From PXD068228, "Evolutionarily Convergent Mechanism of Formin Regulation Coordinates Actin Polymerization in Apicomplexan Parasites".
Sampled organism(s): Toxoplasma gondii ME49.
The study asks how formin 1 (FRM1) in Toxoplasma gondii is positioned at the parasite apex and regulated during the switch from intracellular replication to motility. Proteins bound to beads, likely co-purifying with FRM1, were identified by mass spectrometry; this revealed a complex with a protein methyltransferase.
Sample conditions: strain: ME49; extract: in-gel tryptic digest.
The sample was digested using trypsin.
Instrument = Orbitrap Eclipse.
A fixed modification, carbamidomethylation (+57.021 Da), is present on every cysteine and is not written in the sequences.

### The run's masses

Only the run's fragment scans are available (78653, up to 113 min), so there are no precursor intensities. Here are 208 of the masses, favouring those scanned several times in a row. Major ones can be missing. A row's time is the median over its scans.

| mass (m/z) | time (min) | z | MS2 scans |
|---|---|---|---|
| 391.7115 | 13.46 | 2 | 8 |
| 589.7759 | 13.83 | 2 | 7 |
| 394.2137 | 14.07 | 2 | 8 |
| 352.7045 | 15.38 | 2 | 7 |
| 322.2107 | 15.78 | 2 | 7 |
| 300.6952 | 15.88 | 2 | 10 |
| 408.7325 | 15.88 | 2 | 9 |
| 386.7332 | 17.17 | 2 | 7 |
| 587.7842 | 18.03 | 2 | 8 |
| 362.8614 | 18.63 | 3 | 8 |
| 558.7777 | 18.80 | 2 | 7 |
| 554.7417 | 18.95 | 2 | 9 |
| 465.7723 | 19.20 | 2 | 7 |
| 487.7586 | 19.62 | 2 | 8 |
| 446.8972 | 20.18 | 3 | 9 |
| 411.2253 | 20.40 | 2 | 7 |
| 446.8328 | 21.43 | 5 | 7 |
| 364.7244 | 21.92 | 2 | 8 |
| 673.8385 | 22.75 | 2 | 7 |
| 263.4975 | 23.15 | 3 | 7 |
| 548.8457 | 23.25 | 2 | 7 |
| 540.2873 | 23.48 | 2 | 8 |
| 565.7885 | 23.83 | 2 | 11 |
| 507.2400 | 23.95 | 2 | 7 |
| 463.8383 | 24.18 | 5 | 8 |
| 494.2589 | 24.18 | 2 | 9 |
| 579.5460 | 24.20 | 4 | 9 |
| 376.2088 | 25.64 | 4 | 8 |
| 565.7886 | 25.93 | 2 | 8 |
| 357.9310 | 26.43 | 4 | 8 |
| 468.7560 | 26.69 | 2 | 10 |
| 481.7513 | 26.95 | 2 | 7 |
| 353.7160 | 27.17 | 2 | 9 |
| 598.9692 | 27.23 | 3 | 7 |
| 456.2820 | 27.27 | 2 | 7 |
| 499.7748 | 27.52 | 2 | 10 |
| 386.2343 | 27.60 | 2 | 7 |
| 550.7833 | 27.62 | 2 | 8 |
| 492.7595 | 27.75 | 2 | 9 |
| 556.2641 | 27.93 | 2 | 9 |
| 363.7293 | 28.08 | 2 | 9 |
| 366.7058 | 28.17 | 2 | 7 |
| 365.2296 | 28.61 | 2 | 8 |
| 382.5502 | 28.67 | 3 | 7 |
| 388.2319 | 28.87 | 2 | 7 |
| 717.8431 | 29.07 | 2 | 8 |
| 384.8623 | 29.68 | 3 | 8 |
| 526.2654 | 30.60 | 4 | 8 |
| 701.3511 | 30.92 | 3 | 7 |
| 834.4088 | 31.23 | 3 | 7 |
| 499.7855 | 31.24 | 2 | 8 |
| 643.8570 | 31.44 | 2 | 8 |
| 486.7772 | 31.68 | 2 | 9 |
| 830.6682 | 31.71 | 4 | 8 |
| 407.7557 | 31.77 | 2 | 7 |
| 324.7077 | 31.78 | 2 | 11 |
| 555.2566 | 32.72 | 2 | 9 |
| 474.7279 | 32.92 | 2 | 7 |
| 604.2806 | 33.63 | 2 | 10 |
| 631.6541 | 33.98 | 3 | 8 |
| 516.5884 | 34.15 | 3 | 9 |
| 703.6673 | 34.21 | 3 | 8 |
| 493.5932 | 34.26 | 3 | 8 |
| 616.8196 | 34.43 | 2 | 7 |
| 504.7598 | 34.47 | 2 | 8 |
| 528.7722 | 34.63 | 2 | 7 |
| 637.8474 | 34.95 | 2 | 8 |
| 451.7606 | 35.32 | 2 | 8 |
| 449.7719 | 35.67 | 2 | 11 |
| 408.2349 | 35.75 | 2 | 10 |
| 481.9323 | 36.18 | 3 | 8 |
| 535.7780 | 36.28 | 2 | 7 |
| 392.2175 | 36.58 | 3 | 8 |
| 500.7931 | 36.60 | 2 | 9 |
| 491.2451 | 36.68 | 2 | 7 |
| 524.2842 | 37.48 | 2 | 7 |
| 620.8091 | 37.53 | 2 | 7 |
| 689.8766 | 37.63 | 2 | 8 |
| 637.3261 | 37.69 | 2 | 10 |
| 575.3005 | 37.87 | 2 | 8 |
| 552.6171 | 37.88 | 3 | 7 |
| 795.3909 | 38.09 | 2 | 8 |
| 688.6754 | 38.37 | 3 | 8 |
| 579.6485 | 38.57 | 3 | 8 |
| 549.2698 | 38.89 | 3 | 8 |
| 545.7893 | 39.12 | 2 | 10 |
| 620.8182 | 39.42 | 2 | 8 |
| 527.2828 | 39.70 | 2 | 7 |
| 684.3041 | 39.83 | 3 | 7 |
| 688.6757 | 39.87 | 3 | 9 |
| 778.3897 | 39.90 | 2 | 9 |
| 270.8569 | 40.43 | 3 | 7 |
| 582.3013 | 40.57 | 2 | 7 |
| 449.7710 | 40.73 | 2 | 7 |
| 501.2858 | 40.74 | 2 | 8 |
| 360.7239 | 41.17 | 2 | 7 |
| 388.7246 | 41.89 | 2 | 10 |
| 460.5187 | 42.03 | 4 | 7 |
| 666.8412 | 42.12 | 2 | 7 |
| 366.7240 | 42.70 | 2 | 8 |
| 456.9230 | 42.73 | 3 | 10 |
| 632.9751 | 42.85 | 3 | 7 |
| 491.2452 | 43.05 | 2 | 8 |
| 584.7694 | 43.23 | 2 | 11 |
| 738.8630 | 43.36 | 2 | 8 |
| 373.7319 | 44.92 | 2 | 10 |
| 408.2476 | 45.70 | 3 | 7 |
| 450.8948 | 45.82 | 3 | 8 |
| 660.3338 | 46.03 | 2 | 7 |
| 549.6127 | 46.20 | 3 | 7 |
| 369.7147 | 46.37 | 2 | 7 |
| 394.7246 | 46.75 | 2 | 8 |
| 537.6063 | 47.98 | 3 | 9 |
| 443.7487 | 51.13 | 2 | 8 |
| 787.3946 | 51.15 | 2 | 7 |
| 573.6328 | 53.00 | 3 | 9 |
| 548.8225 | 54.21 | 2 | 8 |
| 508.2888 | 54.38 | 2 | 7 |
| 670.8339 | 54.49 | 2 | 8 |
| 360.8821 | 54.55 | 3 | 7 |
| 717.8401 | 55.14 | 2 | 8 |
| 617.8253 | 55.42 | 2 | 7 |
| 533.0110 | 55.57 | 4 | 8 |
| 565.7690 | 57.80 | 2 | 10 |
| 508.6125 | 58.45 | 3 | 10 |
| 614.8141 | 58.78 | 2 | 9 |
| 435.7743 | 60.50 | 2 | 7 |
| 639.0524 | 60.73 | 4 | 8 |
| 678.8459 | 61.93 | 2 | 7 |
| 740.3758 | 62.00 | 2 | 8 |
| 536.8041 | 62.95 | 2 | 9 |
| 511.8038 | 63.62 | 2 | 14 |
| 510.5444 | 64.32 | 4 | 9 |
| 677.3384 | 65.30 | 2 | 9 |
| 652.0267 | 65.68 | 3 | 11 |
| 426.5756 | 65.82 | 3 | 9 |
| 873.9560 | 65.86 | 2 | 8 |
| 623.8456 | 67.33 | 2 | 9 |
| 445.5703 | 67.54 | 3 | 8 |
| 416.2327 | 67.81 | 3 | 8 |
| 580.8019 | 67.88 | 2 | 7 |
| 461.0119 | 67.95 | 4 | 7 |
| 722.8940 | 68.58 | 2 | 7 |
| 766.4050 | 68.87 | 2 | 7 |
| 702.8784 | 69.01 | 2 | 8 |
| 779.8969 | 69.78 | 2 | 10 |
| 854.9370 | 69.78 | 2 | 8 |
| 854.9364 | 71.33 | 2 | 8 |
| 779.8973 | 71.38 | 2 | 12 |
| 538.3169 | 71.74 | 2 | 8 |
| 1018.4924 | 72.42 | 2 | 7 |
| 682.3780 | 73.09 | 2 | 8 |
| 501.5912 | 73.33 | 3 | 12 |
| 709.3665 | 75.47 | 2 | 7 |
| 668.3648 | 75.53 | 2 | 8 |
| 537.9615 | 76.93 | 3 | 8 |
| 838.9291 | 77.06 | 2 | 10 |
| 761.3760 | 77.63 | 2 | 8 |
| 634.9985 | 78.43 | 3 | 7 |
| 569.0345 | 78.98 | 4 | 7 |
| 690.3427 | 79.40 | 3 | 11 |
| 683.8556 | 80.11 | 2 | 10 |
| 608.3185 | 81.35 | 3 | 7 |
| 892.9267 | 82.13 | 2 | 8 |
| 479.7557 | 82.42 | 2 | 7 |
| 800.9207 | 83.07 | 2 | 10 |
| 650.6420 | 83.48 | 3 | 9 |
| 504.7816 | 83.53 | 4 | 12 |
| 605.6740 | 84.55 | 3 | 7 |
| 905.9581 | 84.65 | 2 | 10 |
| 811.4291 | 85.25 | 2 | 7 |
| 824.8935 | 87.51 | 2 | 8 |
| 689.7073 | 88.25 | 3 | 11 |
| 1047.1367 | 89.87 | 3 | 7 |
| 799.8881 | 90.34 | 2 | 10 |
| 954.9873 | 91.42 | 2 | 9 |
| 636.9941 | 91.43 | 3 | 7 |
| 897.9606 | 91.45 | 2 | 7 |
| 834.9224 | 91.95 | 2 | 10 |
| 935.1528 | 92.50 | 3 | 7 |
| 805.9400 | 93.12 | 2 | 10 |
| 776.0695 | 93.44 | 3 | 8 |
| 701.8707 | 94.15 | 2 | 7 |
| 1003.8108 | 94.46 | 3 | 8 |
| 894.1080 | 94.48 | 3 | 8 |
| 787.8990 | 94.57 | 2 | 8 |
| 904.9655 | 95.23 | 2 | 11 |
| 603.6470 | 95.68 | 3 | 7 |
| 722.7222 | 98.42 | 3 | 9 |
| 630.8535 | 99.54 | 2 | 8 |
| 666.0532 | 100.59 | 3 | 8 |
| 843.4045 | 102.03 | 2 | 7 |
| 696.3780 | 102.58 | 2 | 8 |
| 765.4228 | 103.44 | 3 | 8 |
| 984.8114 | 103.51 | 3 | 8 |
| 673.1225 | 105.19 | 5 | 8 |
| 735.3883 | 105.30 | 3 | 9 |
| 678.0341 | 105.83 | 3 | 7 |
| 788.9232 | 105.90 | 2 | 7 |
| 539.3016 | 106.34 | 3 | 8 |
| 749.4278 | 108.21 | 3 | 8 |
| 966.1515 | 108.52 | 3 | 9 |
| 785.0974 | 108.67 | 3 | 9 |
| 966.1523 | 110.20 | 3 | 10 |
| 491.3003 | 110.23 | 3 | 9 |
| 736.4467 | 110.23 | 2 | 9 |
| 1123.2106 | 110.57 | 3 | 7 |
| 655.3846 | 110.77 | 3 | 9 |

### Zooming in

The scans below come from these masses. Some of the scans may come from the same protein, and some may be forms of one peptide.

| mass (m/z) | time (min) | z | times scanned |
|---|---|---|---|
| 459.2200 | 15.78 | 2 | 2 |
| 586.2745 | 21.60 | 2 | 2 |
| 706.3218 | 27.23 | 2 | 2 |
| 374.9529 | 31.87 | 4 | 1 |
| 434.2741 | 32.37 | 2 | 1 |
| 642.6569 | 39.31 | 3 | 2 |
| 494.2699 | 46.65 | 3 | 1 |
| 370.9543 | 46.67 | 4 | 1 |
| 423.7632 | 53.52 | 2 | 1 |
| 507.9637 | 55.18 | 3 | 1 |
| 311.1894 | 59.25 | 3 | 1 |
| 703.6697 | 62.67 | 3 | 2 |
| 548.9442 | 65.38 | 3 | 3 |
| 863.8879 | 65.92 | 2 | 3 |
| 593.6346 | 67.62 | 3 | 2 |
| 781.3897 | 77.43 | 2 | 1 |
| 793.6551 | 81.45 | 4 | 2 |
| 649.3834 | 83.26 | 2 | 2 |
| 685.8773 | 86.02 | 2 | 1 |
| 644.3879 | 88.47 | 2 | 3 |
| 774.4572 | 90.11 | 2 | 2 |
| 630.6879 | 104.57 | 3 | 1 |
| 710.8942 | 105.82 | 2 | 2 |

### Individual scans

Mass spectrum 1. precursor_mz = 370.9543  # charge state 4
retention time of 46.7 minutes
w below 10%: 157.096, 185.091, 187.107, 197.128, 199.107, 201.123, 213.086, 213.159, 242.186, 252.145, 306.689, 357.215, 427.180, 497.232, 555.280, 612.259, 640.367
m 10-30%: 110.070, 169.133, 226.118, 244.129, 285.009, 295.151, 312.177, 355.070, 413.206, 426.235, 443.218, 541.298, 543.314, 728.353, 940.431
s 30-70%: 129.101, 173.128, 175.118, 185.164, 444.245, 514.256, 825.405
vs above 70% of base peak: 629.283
Best hit: IVSLKDPVDAMHR
Assignment confidence: 99%
From: cAMP-dependent protein kinase (TGME49_209985, S8GK81)
Fragment assignments: {"175.12": "y1", "312.18": "y2", "443.22": "y3", "514.26": "y4", "629.28": "y5", "728.35": "y6", "825.41": "y7", "413.21": "y7^2", "940.43": "y8", "213.16": "b2", "295.15": "y2-NH3", "497.23": "y4-NH3", "612.26": "y5-NH3", "185.16": "a2", "169.13": "int(PV-CO)", "173.13": "int(SL-CO)", "185.09": "int(DP-CO)", "187.11": "int(VS)", "197.13": "int(PV)", "201.12": "int(SL)", "213.09": "int(DP)", "242.19": "int(LK)", "244.13": "int(KD)", "357.22": "int(LKD)", "427.18": "int(DPVD)", "444.25": "int(SLKD)", "110.07": "H immonium"}

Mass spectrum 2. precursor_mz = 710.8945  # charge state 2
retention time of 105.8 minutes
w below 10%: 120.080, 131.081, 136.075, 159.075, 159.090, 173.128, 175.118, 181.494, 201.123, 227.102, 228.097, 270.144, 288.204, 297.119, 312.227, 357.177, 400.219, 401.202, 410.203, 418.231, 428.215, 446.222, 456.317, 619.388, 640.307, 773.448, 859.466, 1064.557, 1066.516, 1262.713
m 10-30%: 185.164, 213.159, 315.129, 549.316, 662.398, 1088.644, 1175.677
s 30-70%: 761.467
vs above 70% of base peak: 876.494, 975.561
Best hit: ASSSLVDVINFLR
Assignment confidence: 99%
From: cAMP-dependent protein kinase (TGME49_209985, S8GK81)
Fragment assignments: {"175.12": "y1", "288.20": "y2", "549.32": "y4", "662.40": "y5", "761.47": "y6", "876.49": "y7", "975.56": "y8", "1088.64": "y9", "1175.68": "y10", "1262.71": "y11", "159.08": "b2", "446.22": "b5", "859.47": "y7-NH3", "228.10": "b3-H2O", "315.13": "b4-H2O", "428.22": "b5-H2O", "131.08": "a2", "418.23": "a5", "173.13": "int(SL-CO)", "185.16": "int(LV-CO)", "201.12": "int(SL)", "213.16": "int(LV)", "120.08": "F immonium"}

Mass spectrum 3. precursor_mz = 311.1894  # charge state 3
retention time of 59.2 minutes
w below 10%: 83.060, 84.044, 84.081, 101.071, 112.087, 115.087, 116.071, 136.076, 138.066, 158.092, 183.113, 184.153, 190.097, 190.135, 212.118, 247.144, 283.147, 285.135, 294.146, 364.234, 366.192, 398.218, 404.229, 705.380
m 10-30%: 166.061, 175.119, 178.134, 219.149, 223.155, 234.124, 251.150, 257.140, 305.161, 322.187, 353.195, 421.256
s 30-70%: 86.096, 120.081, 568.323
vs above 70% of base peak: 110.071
Best hit: LLHFVFR
Assignment confidence: 99%
From: Ribosomal RNA-processing protein 7 C-terminal domain-containing protein (TGME49_258500, S8F119)
Fragment assignments: {"175.12": "y1", "322.19": "y2", "421.26": "y3", "568.32": "y4", "705.38": "y5", "353.20": "y5^2", "364.23": "b3", "158.09": "y1-NH3", "305.16": "y2-NH3", "404.23": "y3-NH3", "219.15": "int(FV-CO)", "223.16": "int(LH-CO)", "247.14": "int(FV)", "251.15": "int(LH)", "257.14": "int(HF-CO)", "285.14": "int(HF)", "398.22": "int(LHF)", "86.10": "L/I immonium", "110.07": "H immonium", "112.09": "R-NH3 immonium", "120.08": "F immonium"}

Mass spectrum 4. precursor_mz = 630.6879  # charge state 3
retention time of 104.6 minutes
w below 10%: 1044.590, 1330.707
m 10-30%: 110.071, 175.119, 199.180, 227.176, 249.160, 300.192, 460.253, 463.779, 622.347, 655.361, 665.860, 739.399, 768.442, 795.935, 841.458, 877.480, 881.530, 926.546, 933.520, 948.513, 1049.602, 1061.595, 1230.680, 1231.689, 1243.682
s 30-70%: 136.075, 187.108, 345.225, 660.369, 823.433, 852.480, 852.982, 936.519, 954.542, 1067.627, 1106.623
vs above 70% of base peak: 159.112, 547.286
Best hit: SVLLFSHGLLYLSDLGR
Assignment confidence: 99%
From: cAMP-dependent protein kinase (TGME49_209985, S8GK81)
Fragment assignments: {"175.12": "y1", "345.23": "y3", "460.25": "y4", "547.29": "y5", "660.37": "y6", "823.43": "y7", "936.52": "y8", "1049.60": "y9", "1106.62": "y10", "1243.68": "y11", "622.35": "y11^2", "1330.71": "y12", "665.86": "y12^2", "739.40": "y13^2", "795.94": "y14^2", "852.48": "y15^2", "187.11": "b2", "300.19": "b3", "841.46": "b8", "954.54": "b9", "1067.63": "b10", "1230.68": "b11", "159.11": "a2", "926.55": "a9", "199.18": "int(LL-CO)", "227.18": "int(LL)", "110.07": "H immonium", "136.08": "Y immonium", "852.98": "y15^2 isotope", "1231.69": "b11 isotope"}

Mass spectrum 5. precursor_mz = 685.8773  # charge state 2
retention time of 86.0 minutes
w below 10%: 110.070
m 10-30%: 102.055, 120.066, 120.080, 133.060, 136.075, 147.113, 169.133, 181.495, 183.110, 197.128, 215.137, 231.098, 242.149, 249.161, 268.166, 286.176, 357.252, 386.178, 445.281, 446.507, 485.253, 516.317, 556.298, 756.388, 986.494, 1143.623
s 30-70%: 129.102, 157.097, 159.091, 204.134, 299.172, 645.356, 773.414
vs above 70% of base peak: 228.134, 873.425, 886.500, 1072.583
Best hit: GVAAWLQEAGALGK
Assignment confidence: 99%
From: Ribosomal RNA-processing protein 7 C-terminal domain-containing protein (TGME49_258500, S8F119)
Fragment assignments: {"147.11": "y1", "204.13": "y2", "445.28": "y5", "516.32": "y6", "645.36": "y7", "773.41": "y8", "886.50": "y9", "1072.58": "y10", "1143.62": "y11", "157.10": "b2", "228.13": "b3", "299.17": "b4", "485.25": "b5", "756.39": "y8-NH3", "129.10": "a2", "242.15": "int(LQ)", "102.06": "E immonium", "159.09": "W immonium"}

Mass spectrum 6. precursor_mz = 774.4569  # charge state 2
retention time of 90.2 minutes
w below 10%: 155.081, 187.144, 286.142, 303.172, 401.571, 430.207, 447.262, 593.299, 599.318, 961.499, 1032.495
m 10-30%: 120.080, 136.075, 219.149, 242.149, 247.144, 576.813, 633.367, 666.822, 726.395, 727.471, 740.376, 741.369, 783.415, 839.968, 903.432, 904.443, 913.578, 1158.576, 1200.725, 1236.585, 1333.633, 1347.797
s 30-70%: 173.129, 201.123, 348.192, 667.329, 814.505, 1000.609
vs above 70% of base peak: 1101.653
Best hit: TVFVTSVSPLLSVAK
Assignment confidence: 99%
From: Ribosomal RNA-processing protein 7 C-terminal domain-containing protein (TGME49_258500, S8F119)
Fragment assignments: {"727.47": "y7", "814.51": "y8", "913.58": "y9", "1000.61": "y10", "1101.65": "y11", "1200.73": "y12", "1347.80": "y13", "201.12": "b2", "348.19": "b3", "447.26": "b4", "173.13": "a2", "219.15": "int(VF-CO)", "247.14": "int(VF)", "120.08": "F immonium"}

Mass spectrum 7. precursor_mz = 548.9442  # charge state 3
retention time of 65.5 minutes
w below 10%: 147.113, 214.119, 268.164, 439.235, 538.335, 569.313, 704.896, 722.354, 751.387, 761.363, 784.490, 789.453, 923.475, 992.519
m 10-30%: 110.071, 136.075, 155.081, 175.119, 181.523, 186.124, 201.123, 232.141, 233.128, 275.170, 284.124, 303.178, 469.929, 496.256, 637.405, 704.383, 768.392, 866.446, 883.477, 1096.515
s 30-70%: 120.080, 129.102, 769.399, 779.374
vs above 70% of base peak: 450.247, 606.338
Best hit: KGGIEEDFYRFQR
Assignment confidence: 99%
From: Ribosomal RNA-processing protein 7 C-terminal domain-containing protein (TGME49_258500, S8F119)
Fragment assignments: {"175.12": "y1", "303.18": "y2", "450.25": "y3", "606.34": "y4", "769.40": "y5", "186.12": "b2", "120.08": "F immonium", "136.08": "Y immonium"}

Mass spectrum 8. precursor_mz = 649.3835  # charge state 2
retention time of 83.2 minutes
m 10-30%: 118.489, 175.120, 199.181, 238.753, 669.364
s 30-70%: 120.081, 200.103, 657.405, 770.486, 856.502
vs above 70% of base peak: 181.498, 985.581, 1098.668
Best hit: AQLSQILQQLR
Assignment confidence: 99%
From: Ribosome biogenesis protein, putative (TGME49_265110, S8EWC2)
Fragment assignments: {"175.12": "y1", "657.41": "y5", "770.49": "y6", "985.58": "y8", "1098.67": "y9", "200.10": "b2"}

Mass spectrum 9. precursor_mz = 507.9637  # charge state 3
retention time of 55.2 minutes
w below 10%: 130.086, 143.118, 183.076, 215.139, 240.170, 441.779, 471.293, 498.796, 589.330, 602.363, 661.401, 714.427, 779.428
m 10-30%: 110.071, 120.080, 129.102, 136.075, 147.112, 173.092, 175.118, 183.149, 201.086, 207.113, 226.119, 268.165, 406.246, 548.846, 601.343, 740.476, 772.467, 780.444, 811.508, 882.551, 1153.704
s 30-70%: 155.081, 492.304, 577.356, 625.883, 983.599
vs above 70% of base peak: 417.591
Best hit: EAAPGITAALRPINK
Assignment confidence: 99%
From: Ribosome biogenesis protein, putative (TGME49_265110, S8EWC2)
Fragment assignments: {"147.11": "y1", "471.29": "y4", "740.48": "y6", "811.51": "y7", "882.55": "y8", "441.78": "y8^2", "983.60": "y9", "492.30": "y9^2", "548.85": "y10^2", "1153.70": "y11", "577.36": "y11^2", "625.88": "y12^2", "417.59": "y12^3", "661.40": "y13^2", "201.09": "b2", "129.10": "y1-H2O", "130.09": "y1-NH3", "183.08": "b2-H2O", "173.09": "a2", "155.08": "int(PG)", "215.14": "int(IT)", "226.12": "int(APG)", "268.17": "int(PGI)"}

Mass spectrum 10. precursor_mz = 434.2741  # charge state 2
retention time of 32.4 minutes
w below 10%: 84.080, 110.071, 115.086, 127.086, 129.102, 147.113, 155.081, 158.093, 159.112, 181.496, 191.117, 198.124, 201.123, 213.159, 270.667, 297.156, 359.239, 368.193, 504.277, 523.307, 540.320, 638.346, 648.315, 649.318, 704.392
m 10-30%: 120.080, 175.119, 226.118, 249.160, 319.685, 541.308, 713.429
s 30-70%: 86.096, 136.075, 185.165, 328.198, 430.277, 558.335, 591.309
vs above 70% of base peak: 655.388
Best hit: LVPQAALR
Assignment confidence: 99%
From: cAMP-dependent protein kinase (TGME49_209985, S8GK81)
Fragment assignments: {"175.12": "y1", "359.24": "y3", "430.28": "y4", "558.34": "y5", "655.39": "y6", "328.20": "y6^2", "213.16": "b2", "158.09": "y1-NH3", "541.31": "y5-NH3", "319.69": "y6-NH3^2", "185.17": "a2", "198.12": "int(PQ-CO)", "226.12": "int(PQ)", "297.16": "int(PQA)", "368.19": "int(PQAA)", "86.10": "L/I immonium"}

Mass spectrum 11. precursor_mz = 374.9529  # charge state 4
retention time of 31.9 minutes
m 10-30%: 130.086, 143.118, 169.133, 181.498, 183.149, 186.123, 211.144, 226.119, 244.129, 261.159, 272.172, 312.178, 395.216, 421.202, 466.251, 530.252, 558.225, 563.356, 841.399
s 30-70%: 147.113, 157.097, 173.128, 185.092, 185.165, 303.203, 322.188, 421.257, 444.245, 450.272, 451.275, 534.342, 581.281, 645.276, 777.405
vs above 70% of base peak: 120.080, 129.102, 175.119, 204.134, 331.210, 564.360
Compared with scan 1, the neutral mass is about 15.99 Da heavier. Shared peaks include that scan's y1 and y2. Moved by the same mass, divided by the ion's charge: that scan's y4 to 530.25, y5 to 645.28, y7 to 841.40, y7^2 to 421.20.
Best hit: IVSLKDPVDAM[Oxidation]HR
Assignment confidence: 90%
From: cAMP-dependent protein kinase (TGME49_209985, S8GK81)
Fragment assignments: {"175.12": "y1", "312.18": "y2", "530.25": "y4", "645.28": "y5", "841.40": "y7", "421.20": "y7^2", "395.22": "y3-CH4SO", "466.25": "y4-CH4SO", "581.28": "y5-CH4SO", "777.41": "y7-CH4SO", "185.17": "a2"}

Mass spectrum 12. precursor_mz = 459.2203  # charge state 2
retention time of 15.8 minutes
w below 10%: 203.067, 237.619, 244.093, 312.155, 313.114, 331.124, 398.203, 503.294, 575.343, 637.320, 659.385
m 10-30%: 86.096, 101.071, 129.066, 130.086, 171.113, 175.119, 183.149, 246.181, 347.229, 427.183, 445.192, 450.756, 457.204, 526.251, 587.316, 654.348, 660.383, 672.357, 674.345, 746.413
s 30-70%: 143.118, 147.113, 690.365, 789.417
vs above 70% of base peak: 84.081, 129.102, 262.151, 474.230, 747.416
Best hit: GADSLPDSR
Assignment confidence: 99%
From: cAMP-dependent protein kinase (TGME49_209985, S8GK81)
Fragment assignments: {"175.12": "y1", "262.15": "y2", "474.23": "y4", "237.62": "y4^2", "587.32": "y5", "674.35": "y6", "129.07": "b2", "244.09": "b3", "331.12": "b4", "457.20": "y4-NH3", "313.11": "b4-H2O", "101.07": "a2", "86.10": "L/I immonium"}

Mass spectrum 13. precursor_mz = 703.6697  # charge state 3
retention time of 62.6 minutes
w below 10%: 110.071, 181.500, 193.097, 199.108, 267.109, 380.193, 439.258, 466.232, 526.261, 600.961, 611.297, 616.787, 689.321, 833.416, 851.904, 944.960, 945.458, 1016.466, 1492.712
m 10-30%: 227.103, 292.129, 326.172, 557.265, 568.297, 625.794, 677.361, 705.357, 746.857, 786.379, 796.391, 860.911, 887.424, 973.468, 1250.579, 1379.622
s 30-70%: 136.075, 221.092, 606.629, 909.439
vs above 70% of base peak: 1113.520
Best hit: YGAPEVLEHPETPYTYSR
Assignment confidence: 99%
From: cAMP-dependent protein kinase (TGME49_209985, S8GK81)
Fragment assignments: {"526.26": "y4", "689.32": "y5", "786.38": "y6", "887.42": "y7", "1016.47": "y8", "1113.52": "y9", "557.27": "y9^2", "1250.58": "y10", "625.79": "y10^2", "1379.62": "y11", "1492.71": "y12", "746.86": "y12^2", "796.39": "y13^2", "860.91": "y14^2", "909.44": "y15^2", "606.63": "y15^3", "944.96": "y16^2", "973.47": "y17^2", "221.09": "b2", "292.13": "b3", "616.79": "y10-H2O^2", "851.90": "y14-H2O^2", "193.10": "a2", "199.11": "int(TP)", "227.10": "int(PE)", "267.11": "int(EH)", "326.17": "int(PEV)", "380.19": "int(LEH)", "439.26": "int(PEVL)", "568.30": "int(PEVLE)", "705.36": "int(PEVLEH)", "110.07": "H immonium", "136.08": "Y immonium", "945.46": "y16^2 isotope"}

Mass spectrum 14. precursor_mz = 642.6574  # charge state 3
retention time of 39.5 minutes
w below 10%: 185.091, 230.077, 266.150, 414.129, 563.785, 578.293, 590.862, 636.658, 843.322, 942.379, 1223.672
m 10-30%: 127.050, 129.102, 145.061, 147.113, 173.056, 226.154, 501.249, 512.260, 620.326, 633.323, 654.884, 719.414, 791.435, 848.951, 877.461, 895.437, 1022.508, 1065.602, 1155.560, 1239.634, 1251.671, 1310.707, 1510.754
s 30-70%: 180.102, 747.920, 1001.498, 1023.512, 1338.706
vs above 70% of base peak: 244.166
Best hit: GDGDSGEQSEGRPVVLVPK
Assignment confidence: 85%
Alternative assignments: GDGDSADQSEGRPVVLVPK, 15%
From: a variant or close relative of cAMP-dependent protein kinase (TGME49_209985, S8GK81)
Fragment assignments for the leading candidate: {"147.11": "y1", "244.17": "y2", "590.86": "y11^2", "654.88": "y12^2", "719.41": "y13^2", "747.92": "y14^2", "791.44": "y15^2", "848.95": "y16^2", "877.46": "y17^2", "173.06": "b2", "230.08": "b3", "129.10": "y1-H2O", "226.15": "y2-H2O", "414.13": "b5-H2O", "145.06": "a2", "636.66": "precursor-H2O^3"}

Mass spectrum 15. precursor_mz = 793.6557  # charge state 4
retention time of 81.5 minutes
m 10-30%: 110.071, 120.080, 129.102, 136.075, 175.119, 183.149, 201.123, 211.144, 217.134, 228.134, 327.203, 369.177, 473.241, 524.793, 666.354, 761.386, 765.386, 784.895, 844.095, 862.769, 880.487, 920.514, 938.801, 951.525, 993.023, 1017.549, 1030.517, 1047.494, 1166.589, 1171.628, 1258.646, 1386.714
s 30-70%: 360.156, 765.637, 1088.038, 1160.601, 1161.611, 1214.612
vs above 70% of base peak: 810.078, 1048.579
Best hit: LPFDLGTPGVDSSEKLENSHPATLYQTVR
Assignment confidence: 90%
From: cAMP-dependent protein kinase (TGME49_209985, S8GK81)
Fragment assignments: {"175.12": "y1", "666.35": "y5", "880.49": "y7", "951.53": "y8", "1048.58": "y9", "524.79": "y9^2", "1386.71": "y12", "1030.52": "y18^2", "1088.04": "y19^2", "1214.61": "y22^2", "810.08": "y22^3", "862.77": "y24^3", "938.80": "y26^3", "765.39": "y28^4", "211.14": "b2", "473.24": "b4", "183.15": "a2", "201.12": "int(TV)", "360.16": "int(PFD)", "369.18": "int(PGVD)", "110.07": "H immonium", "120.08": "F immonium", "136.08": "Y immonium", "765.64": "y28^4 isotope"}

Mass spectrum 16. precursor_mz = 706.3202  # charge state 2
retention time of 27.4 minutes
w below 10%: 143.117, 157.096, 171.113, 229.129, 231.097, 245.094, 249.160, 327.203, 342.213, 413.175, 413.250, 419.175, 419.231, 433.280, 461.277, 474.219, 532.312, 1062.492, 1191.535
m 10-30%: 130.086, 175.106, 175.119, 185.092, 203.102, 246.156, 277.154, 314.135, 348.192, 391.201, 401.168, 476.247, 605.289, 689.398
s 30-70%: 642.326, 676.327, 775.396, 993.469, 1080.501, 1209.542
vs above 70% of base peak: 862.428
Best hit: TTESMSVAETEAR
Assignment confidence: 99%
From: cAMP-dependent protein kinase (TGME49_209985, S8GK81)
Fragment assignments: {"175.12": "y1", "246.16": "y2", "476.25": "y4", "605.29": "y5", "676.33": "y6", "775.40": "y7", "862.43": "y8", "993.47": "y9", "1080.50": "y10", "1209.54": "y11", "203.10": "b2", "419.18": "b4", "229.13": "y2-NH3", "1062.49": "y10-H2O", "1191.54": "y11-H2O", "185.09": "b2-H2O", "314.14": "b3-H2O", "401.17": "b4-H2O", "175.11": "a2", "143.12": "int(VA-CO)", "171.11": "int(VA)", "231.10": "int(TE)"}

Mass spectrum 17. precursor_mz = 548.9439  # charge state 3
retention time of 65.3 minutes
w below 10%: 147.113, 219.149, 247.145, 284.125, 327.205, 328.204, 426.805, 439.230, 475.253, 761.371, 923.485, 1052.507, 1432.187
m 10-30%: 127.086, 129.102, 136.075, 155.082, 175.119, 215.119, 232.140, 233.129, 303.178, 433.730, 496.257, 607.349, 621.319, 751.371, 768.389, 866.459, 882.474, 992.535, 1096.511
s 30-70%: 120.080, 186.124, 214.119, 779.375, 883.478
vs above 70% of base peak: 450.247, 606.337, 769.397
Same precursor as scan 7 and at about the same time. Recurring here: scan 7's b2, y1, y2, y3, y4 and y5.
Best hit: KGGIEEDFYRFQR
Assignment confidence: 98%
From: Ribosomal RNA-processing protein 7 C-terminal domain-containing protein (TGME49_258500, S8F119)
Fragment assignments: {"175.12": "y1", "303.18": "y2", "450.25": "y3", "606.34": "y4", "769.40": "y5", "186.12": "b2", "120.08": "F immonium", "136.08": "Y immonium"}

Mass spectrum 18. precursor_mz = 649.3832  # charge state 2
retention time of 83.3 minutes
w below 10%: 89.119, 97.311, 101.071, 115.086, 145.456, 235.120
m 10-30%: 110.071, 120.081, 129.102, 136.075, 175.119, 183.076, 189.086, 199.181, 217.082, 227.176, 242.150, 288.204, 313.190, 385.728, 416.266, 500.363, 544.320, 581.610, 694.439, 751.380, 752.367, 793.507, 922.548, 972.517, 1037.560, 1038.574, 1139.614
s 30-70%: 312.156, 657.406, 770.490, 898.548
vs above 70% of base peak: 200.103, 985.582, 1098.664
The same precursor as scan 8 and at about the same time. The peaks in common include that scan's b2, y1, y5, y6, y8 and y9.
Best hit: AQLSQILQQLR
Assignment confidence: 99%
From: Ribosome biogenesis protein, putative (TGME49_265110, S8EWC2)
Fragment assignments: {"175.12": "y1", "288.20": "y2", "416.27": "y3", "544.32": "y4", "657.41": "y5", "770.49": "y6", "898.55": "y7", "985.58": "y8", "1098.66": "y9", "200.10": "b2", "313.19": "b3", "183.08": "b2-NH3", "199.18": "int(IL-CO)", "227.18": "int(IL)", "242.15": "int(QL)", "101.07": "Q immonium"}

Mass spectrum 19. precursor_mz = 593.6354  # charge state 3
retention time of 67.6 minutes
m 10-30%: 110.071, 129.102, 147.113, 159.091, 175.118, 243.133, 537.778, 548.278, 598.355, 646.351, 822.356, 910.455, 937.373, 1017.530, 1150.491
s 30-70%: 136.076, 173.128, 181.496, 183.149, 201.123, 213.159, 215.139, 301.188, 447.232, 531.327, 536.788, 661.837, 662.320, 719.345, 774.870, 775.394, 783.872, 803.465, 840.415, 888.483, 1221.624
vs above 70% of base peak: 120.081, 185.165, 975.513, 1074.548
Best hit: VLEDTFGEIEDVREK
Assignment confidence: 90%
From: Ribosomal RNA-processing protein 7 C-terminal domain-containing protein (TGME49_258500, S8F119)
Fragment assignments: {"147.11": "y1", "531.33": "y4", "646.35": "y5", "775.39": "y6", "888.48": "y7", "1017.53": "y8", "1074.55": "y9", "537.78": "y9^2", "1221.62": "y10", "661.84": "y11^2", "719.35": "y12^2", "783.87": "y13^2", "840.42": "y14^2", "213.16": "b2", "129.10": "y1-H2O", "774.87": "y13-H2O^2", "185.17": "a2", "215.14": "int(LE-CO)", "243.13": "int(LE)", "120.08": "F immonium"}

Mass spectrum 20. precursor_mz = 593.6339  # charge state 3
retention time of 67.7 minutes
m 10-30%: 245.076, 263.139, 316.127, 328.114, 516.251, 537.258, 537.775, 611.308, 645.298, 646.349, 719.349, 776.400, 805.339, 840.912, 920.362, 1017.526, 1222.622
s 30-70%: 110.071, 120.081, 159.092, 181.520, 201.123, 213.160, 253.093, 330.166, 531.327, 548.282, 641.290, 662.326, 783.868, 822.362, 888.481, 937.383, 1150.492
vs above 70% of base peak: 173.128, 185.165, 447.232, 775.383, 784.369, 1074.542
The same precursor as scan 19 and at about the same time. The peaks in common include that scan's y5, y6, y7, y8, y9, y9^2, y12^2 and y13^2.
Best hit: VLEDTFGEIEDVREK
Assignment confidence: 99%
From: Ribosomal RNA-processing protein 7 C-terminal domain-containing protein (TGME49_258500, S8F119)
Fragment assignments: {"531.33": "y4", "646.35": "y5", "775.38": "y6", "888.48": "y7", "1017.53": "y8", "1074.54": "y9", "537.78": "y9^2", "611.31": "y10^2", "719.35": "y12^2", "783.87": "y13^2", "213.16": "b2", "185.17": "a2", "120.08": "F immonium", "784.37": "y13^2 isotope"}

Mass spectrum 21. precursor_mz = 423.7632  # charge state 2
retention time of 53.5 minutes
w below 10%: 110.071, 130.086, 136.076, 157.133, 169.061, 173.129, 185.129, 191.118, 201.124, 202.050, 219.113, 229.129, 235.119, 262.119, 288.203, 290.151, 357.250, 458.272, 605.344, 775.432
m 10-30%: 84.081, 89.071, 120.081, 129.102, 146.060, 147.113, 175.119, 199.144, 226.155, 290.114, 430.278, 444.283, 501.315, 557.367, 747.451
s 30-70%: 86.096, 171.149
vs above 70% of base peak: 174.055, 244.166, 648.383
Best hit: VVFAALAR
Assignment confidence: 99%
From: Ribosome biogenesis protein, putative (TGME49_265110, S8EWC2)
Fragment assignments: {"175.12": "y1", "430.28": "y4", "501.32": "y5", "648.38": "y6", "747.45": "y7", "199.14": "b2", "229.13": "y2-NH3", "171.15": "a2", "157.13": "int(AL-CO)", "185.13": "int(AL)", "191.12": "int(FA-CO)", "219.11": "int(FA)", "290.15": "int(FAA)", "86.10": "L/I immonium", "120.08": "F immonium"}

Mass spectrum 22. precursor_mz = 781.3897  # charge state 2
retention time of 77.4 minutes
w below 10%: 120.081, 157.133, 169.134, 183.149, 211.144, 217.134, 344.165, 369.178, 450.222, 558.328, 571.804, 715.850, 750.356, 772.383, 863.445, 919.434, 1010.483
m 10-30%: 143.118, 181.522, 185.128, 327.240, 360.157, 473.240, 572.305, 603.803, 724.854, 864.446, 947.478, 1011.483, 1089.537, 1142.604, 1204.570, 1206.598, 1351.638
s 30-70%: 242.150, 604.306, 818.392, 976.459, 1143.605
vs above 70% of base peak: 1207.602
Best hit: LPFDLGTPGVDSSEK
Assignment confidence: 99%
From: cAMP-dependent protein kinase (TGME49_209985, S8GK81)
Fragment assignments: {"450.22": "y4", "818.39": "y8", "919.43": "y9", "976.46": "y10", "1089.54": "y11", "1204.57": "y12", "1351.64": "y13", "724.85": "y14^2", "211.14": "b2", "473.24": "b4", "715.85": "y14-H2O^2", "183.15": "a2", "772.38": "precursor-H2O^2", "360.16": "int(PFD)", "369.18": "int(PGVD)", "120.08": "F immonium"}
Likely also present: ALGIPVM[Oxidation]LCSTAGVR (2+), giving b2 185.13, b3 242.15, y7 750.36, y8 863.45, y9 1010.48, y11 1206.60

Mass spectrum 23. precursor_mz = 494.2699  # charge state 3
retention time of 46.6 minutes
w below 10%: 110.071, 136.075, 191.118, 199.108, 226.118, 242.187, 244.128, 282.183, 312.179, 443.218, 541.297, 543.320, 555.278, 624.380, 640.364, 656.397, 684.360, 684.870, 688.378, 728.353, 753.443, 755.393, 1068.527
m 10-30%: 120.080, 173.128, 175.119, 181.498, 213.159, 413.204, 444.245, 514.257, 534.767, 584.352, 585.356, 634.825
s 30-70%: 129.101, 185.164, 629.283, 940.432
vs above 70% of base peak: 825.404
Same neutral mass as scan 1, in a different charge state and at about the same time. Shared peaks include scan 1's y2, y3, y4, y5, y6, y7, y7^2 and y8.
Best hit: IVSLKDPVDAMHR
Assignment confidence: 99%
From: cAMP-dependent protein kinase (TGME49_209985, S8GK81)
Fragment assignments: {"175.12": "y1", "312.18": "y2", "443.22": "y3", "514.26": "y4", "629.28": "y5", "728.35": "y6", "825.40": "y7", "413.20": "y7^2", "940.43": "y8", "1068.53": "y9", "534.77": "y9^2", "634.83": "y11^2", "684.36": "y12^2", "213.16": "b2", "656.40": "b6", "282.18": "b3-H2O", "185.16": "a2", "242.19": "int(LK)", "244.13": "int(KD)", "444.25": "int(SLKD)", "110.07": "H immonium"}

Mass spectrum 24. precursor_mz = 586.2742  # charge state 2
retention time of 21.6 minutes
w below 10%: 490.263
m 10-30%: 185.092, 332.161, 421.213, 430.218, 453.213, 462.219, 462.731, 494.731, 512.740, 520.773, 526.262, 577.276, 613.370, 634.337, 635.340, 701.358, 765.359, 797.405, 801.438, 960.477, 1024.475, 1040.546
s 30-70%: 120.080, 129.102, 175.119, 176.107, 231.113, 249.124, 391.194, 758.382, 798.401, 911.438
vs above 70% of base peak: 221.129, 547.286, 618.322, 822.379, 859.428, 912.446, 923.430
Best hit: FTTGM[Oxidation]AGVTDR
Assignment confidence: 99%
From: cAMP-dependent protein kinase (TGME49_209985, S8GK81)
Fragment assignments: {"175.12": "y1", "391.19": "y3", "490.26": "y4", "547.29": "y5", "618.32": "y6", "765.36": "y7", "822.38": "y8", "923.43": "y9", "462.22": "y9^2", "1024.48": "y10", "512.74": "y10^2", "249.12": "b2", "701.36": "y7-CH4SO", "758.38": "y8-CH4SO", "859.43": "y9-CH4SO", "430.22": "y9-CH4SO^2", "453.21": "y9-H2O^2", "960.48": "y10-CH4SO", "231.11": "b2-H2O", "332.16": "b3-H2O", "221.13": "a2", "577.28": "precursor-H2O^2", "120.08": "F immonium"}

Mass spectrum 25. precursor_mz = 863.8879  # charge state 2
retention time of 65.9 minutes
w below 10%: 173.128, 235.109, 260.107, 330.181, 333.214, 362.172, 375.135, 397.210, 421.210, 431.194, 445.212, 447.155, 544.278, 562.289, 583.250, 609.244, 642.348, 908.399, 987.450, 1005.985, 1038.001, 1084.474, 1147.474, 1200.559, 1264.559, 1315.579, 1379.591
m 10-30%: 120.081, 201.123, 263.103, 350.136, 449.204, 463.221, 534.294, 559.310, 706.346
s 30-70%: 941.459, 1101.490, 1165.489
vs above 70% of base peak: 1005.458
Best hit: LSFDVCPSDM[Oxidation]PESVK
Assignment confidence: 99%
From: cAMP-dependent protein kinase (TGME49_209985, S8GK81)
Fragment assignments: {"333.21": "y3", "559.31": "y5", "706.35": "y6", "908.40": "y8", "1005.46": "y9", "1165.49": "y10", "583.25": "y10^2", "1264.56": "y11", "1379.59": "y12", "201.12": "b2", "463.22": "b4", "562.29": "b5", "642.35": "y6-CH4SO", "941.46": "y9-CH4SO", "987.45": "y9-H2O", "1101.49": "y10-CH4SO", "1147.47": "y10-H2O", "1200.56": "y11-CH4SO", "1315.58": "y12-CH4SO", "330.18": "b3-H2O", "445.21": "b4-H2O", "544.28": "b5-H2O", "173.13": "a2", "534.29": "a5", "235.11": "int(SF)", "260.11": "int(VC)", "263.10": "int(FD)", "350.14": "int(SFD)", "362.17": "int(FDV)", "375.14": "int(DVC)", "447.16": "int(PSDM[Oxidation])", "449.20": "int(SFDV)", "120.08": "F immonium"}

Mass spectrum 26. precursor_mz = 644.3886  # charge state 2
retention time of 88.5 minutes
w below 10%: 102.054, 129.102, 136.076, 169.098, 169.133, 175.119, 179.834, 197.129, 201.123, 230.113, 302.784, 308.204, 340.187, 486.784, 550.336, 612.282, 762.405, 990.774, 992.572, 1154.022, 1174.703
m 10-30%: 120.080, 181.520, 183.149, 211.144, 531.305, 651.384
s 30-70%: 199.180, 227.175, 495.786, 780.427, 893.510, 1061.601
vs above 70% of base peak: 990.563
Best hit: LLAPIETLVYR
Assignment confidence: 99%
From: cAMP-dependent protein kinase (TGME49_209985, S8GK81)
Fragment assignments: {"175.12": "y1", "550.34": "y4", "651.38": "y5", "780.43": "y6", "893.51": "y7", "990.56": "y8", "495.79": "y8^2", "1061.60": "y9", "531.31": "y9^2", "227.18": "b2", "486.78": "y8-H2O^2", "199.18": "a2", "169.10": "int(AP)", "183.15": "int(PI-CO)", "211.14": "int(PI)", "340.19": "int(PIE)", "102.05": "E immonium", "136.08": "Y immonium"}

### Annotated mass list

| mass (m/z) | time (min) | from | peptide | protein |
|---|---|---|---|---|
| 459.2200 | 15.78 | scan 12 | GADSLPDSR | cAMP-dependent protein kinase (S8GK81) |
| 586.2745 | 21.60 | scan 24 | FTTGM[Oxidation]AGVTDR | cAMP-dependent protein kinase (S8GK81) |
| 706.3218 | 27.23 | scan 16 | TTESMSVAETEAR | cAMP-dependent protein kinase (S8GK81) |
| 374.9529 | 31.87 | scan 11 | IVSLKDPVDAM[Oxidation]HR | cAMP-dependent protein kinase (S8GK81) |
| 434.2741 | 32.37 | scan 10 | LVPQAALR | cAMP-dependent protein kinase (S8GK81) |
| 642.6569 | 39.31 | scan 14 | GDGDSGEQSEGRPVVLVPK | a variant or close relative of cAMP-dependent protein kinase (S8GK81) |
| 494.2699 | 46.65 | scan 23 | IVSLKDPVDAMHR | cAMP-dependent protein kinase (S8GK81) |
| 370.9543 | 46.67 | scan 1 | IVSLKDPVDAMHR | cAMP-dependent protein kinase (S8GK81) |
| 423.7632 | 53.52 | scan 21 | VVFAALAR | Ribosome biogenesis protein, putative (S8EWC2) |
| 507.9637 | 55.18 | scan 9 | EAAPGITAALRPINK | Ribosome biogenesis protein, putative (S8EWC2) |
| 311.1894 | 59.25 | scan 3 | LLHFVFR | Ribosomal RNA-processing protein 7 C-terminal domain-containing protein (S8F119) |
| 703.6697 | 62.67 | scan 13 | YGAPEVLEHPETPYTYSR | cAMP-dependent protein kinase (S8GK81) |
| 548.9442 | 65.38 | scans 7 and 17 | KGGIEEDFYRFQR | Ribosomal RNA-processing protein 7 C-terminal domain-containing protein (S8F119) |
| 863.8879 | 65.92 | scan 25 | LSFDVCPSDM[Oxidation]PESVK | cAMP-dependent protein kinase (S8GK81) |
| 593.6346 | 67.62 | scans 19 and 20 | VLEDTFGEIEDVREK | Ribosomal RNA-processing protein 7 C-terminal domain-containing protein (S8F119) |
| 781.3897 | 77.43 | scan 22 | LPFDLGTPGVDSSEK | cAMP-dependent protein kinase (S8GK81) |
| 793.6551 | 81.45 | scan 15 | LPFDLGTPGVDSSEKLENSHPATLYQTVR | cAMP-dependent protein kinase (S8GK81) |
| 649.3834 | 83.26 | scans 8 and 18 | AQLSQILQQLR | Ribosome biogenesis protein, putative (S8EWC2) |
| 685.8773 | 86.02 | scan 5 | GVAAWLQEAGALGK | Ribosomal RNA-processing protein 7 C-terminal domain-containing protein (S8F119) |
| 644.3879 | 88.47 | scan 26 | LLAPIETLVYR | cAMP-dependent protein kinase (S8GK81) |
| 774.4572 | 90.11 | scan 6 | TVFVTSVSPLLSVAK | Ribosomal RNA-processing protein 7 C-terminal domain-containing protein (S8F119) |
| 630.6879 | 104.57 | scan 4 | SVLLFSHGLLYLSDLGR | cAMP-dependent protein kinase (S8GK81) |
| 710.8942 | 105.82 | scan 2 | ASSSLVDVINFLR | cAMP-dependent protein kinase (S8GK81) |

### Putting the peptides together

- Scans 1, 2, 4, 10, 11, 12, 13, 14, 15, 16, 22, 23, 24, 25 and 26: 13 peptides of cAMP-dependent protein kinase (TGME49_209985, S8GK81) or of its close relatives.
- Scans 3, 5, 6, 7, 17, 19 and 20: 5 peptides of Ribosomal RNA-processing protein 7 C-terminal domain-containing protein (TGME49_258500, S8F119). These scans cover residues 64-78, 82-96, 132-138, 194-207 and 331-343 of its 376 residues.
- Scans 8, 9, 18 and 21: 3 peptides of Ribosome biogenesis protein, putative (TGME49_265110, S8EWC2). These scans cover residues 40-54, 108-115 and 788-798 of its 1060 residues.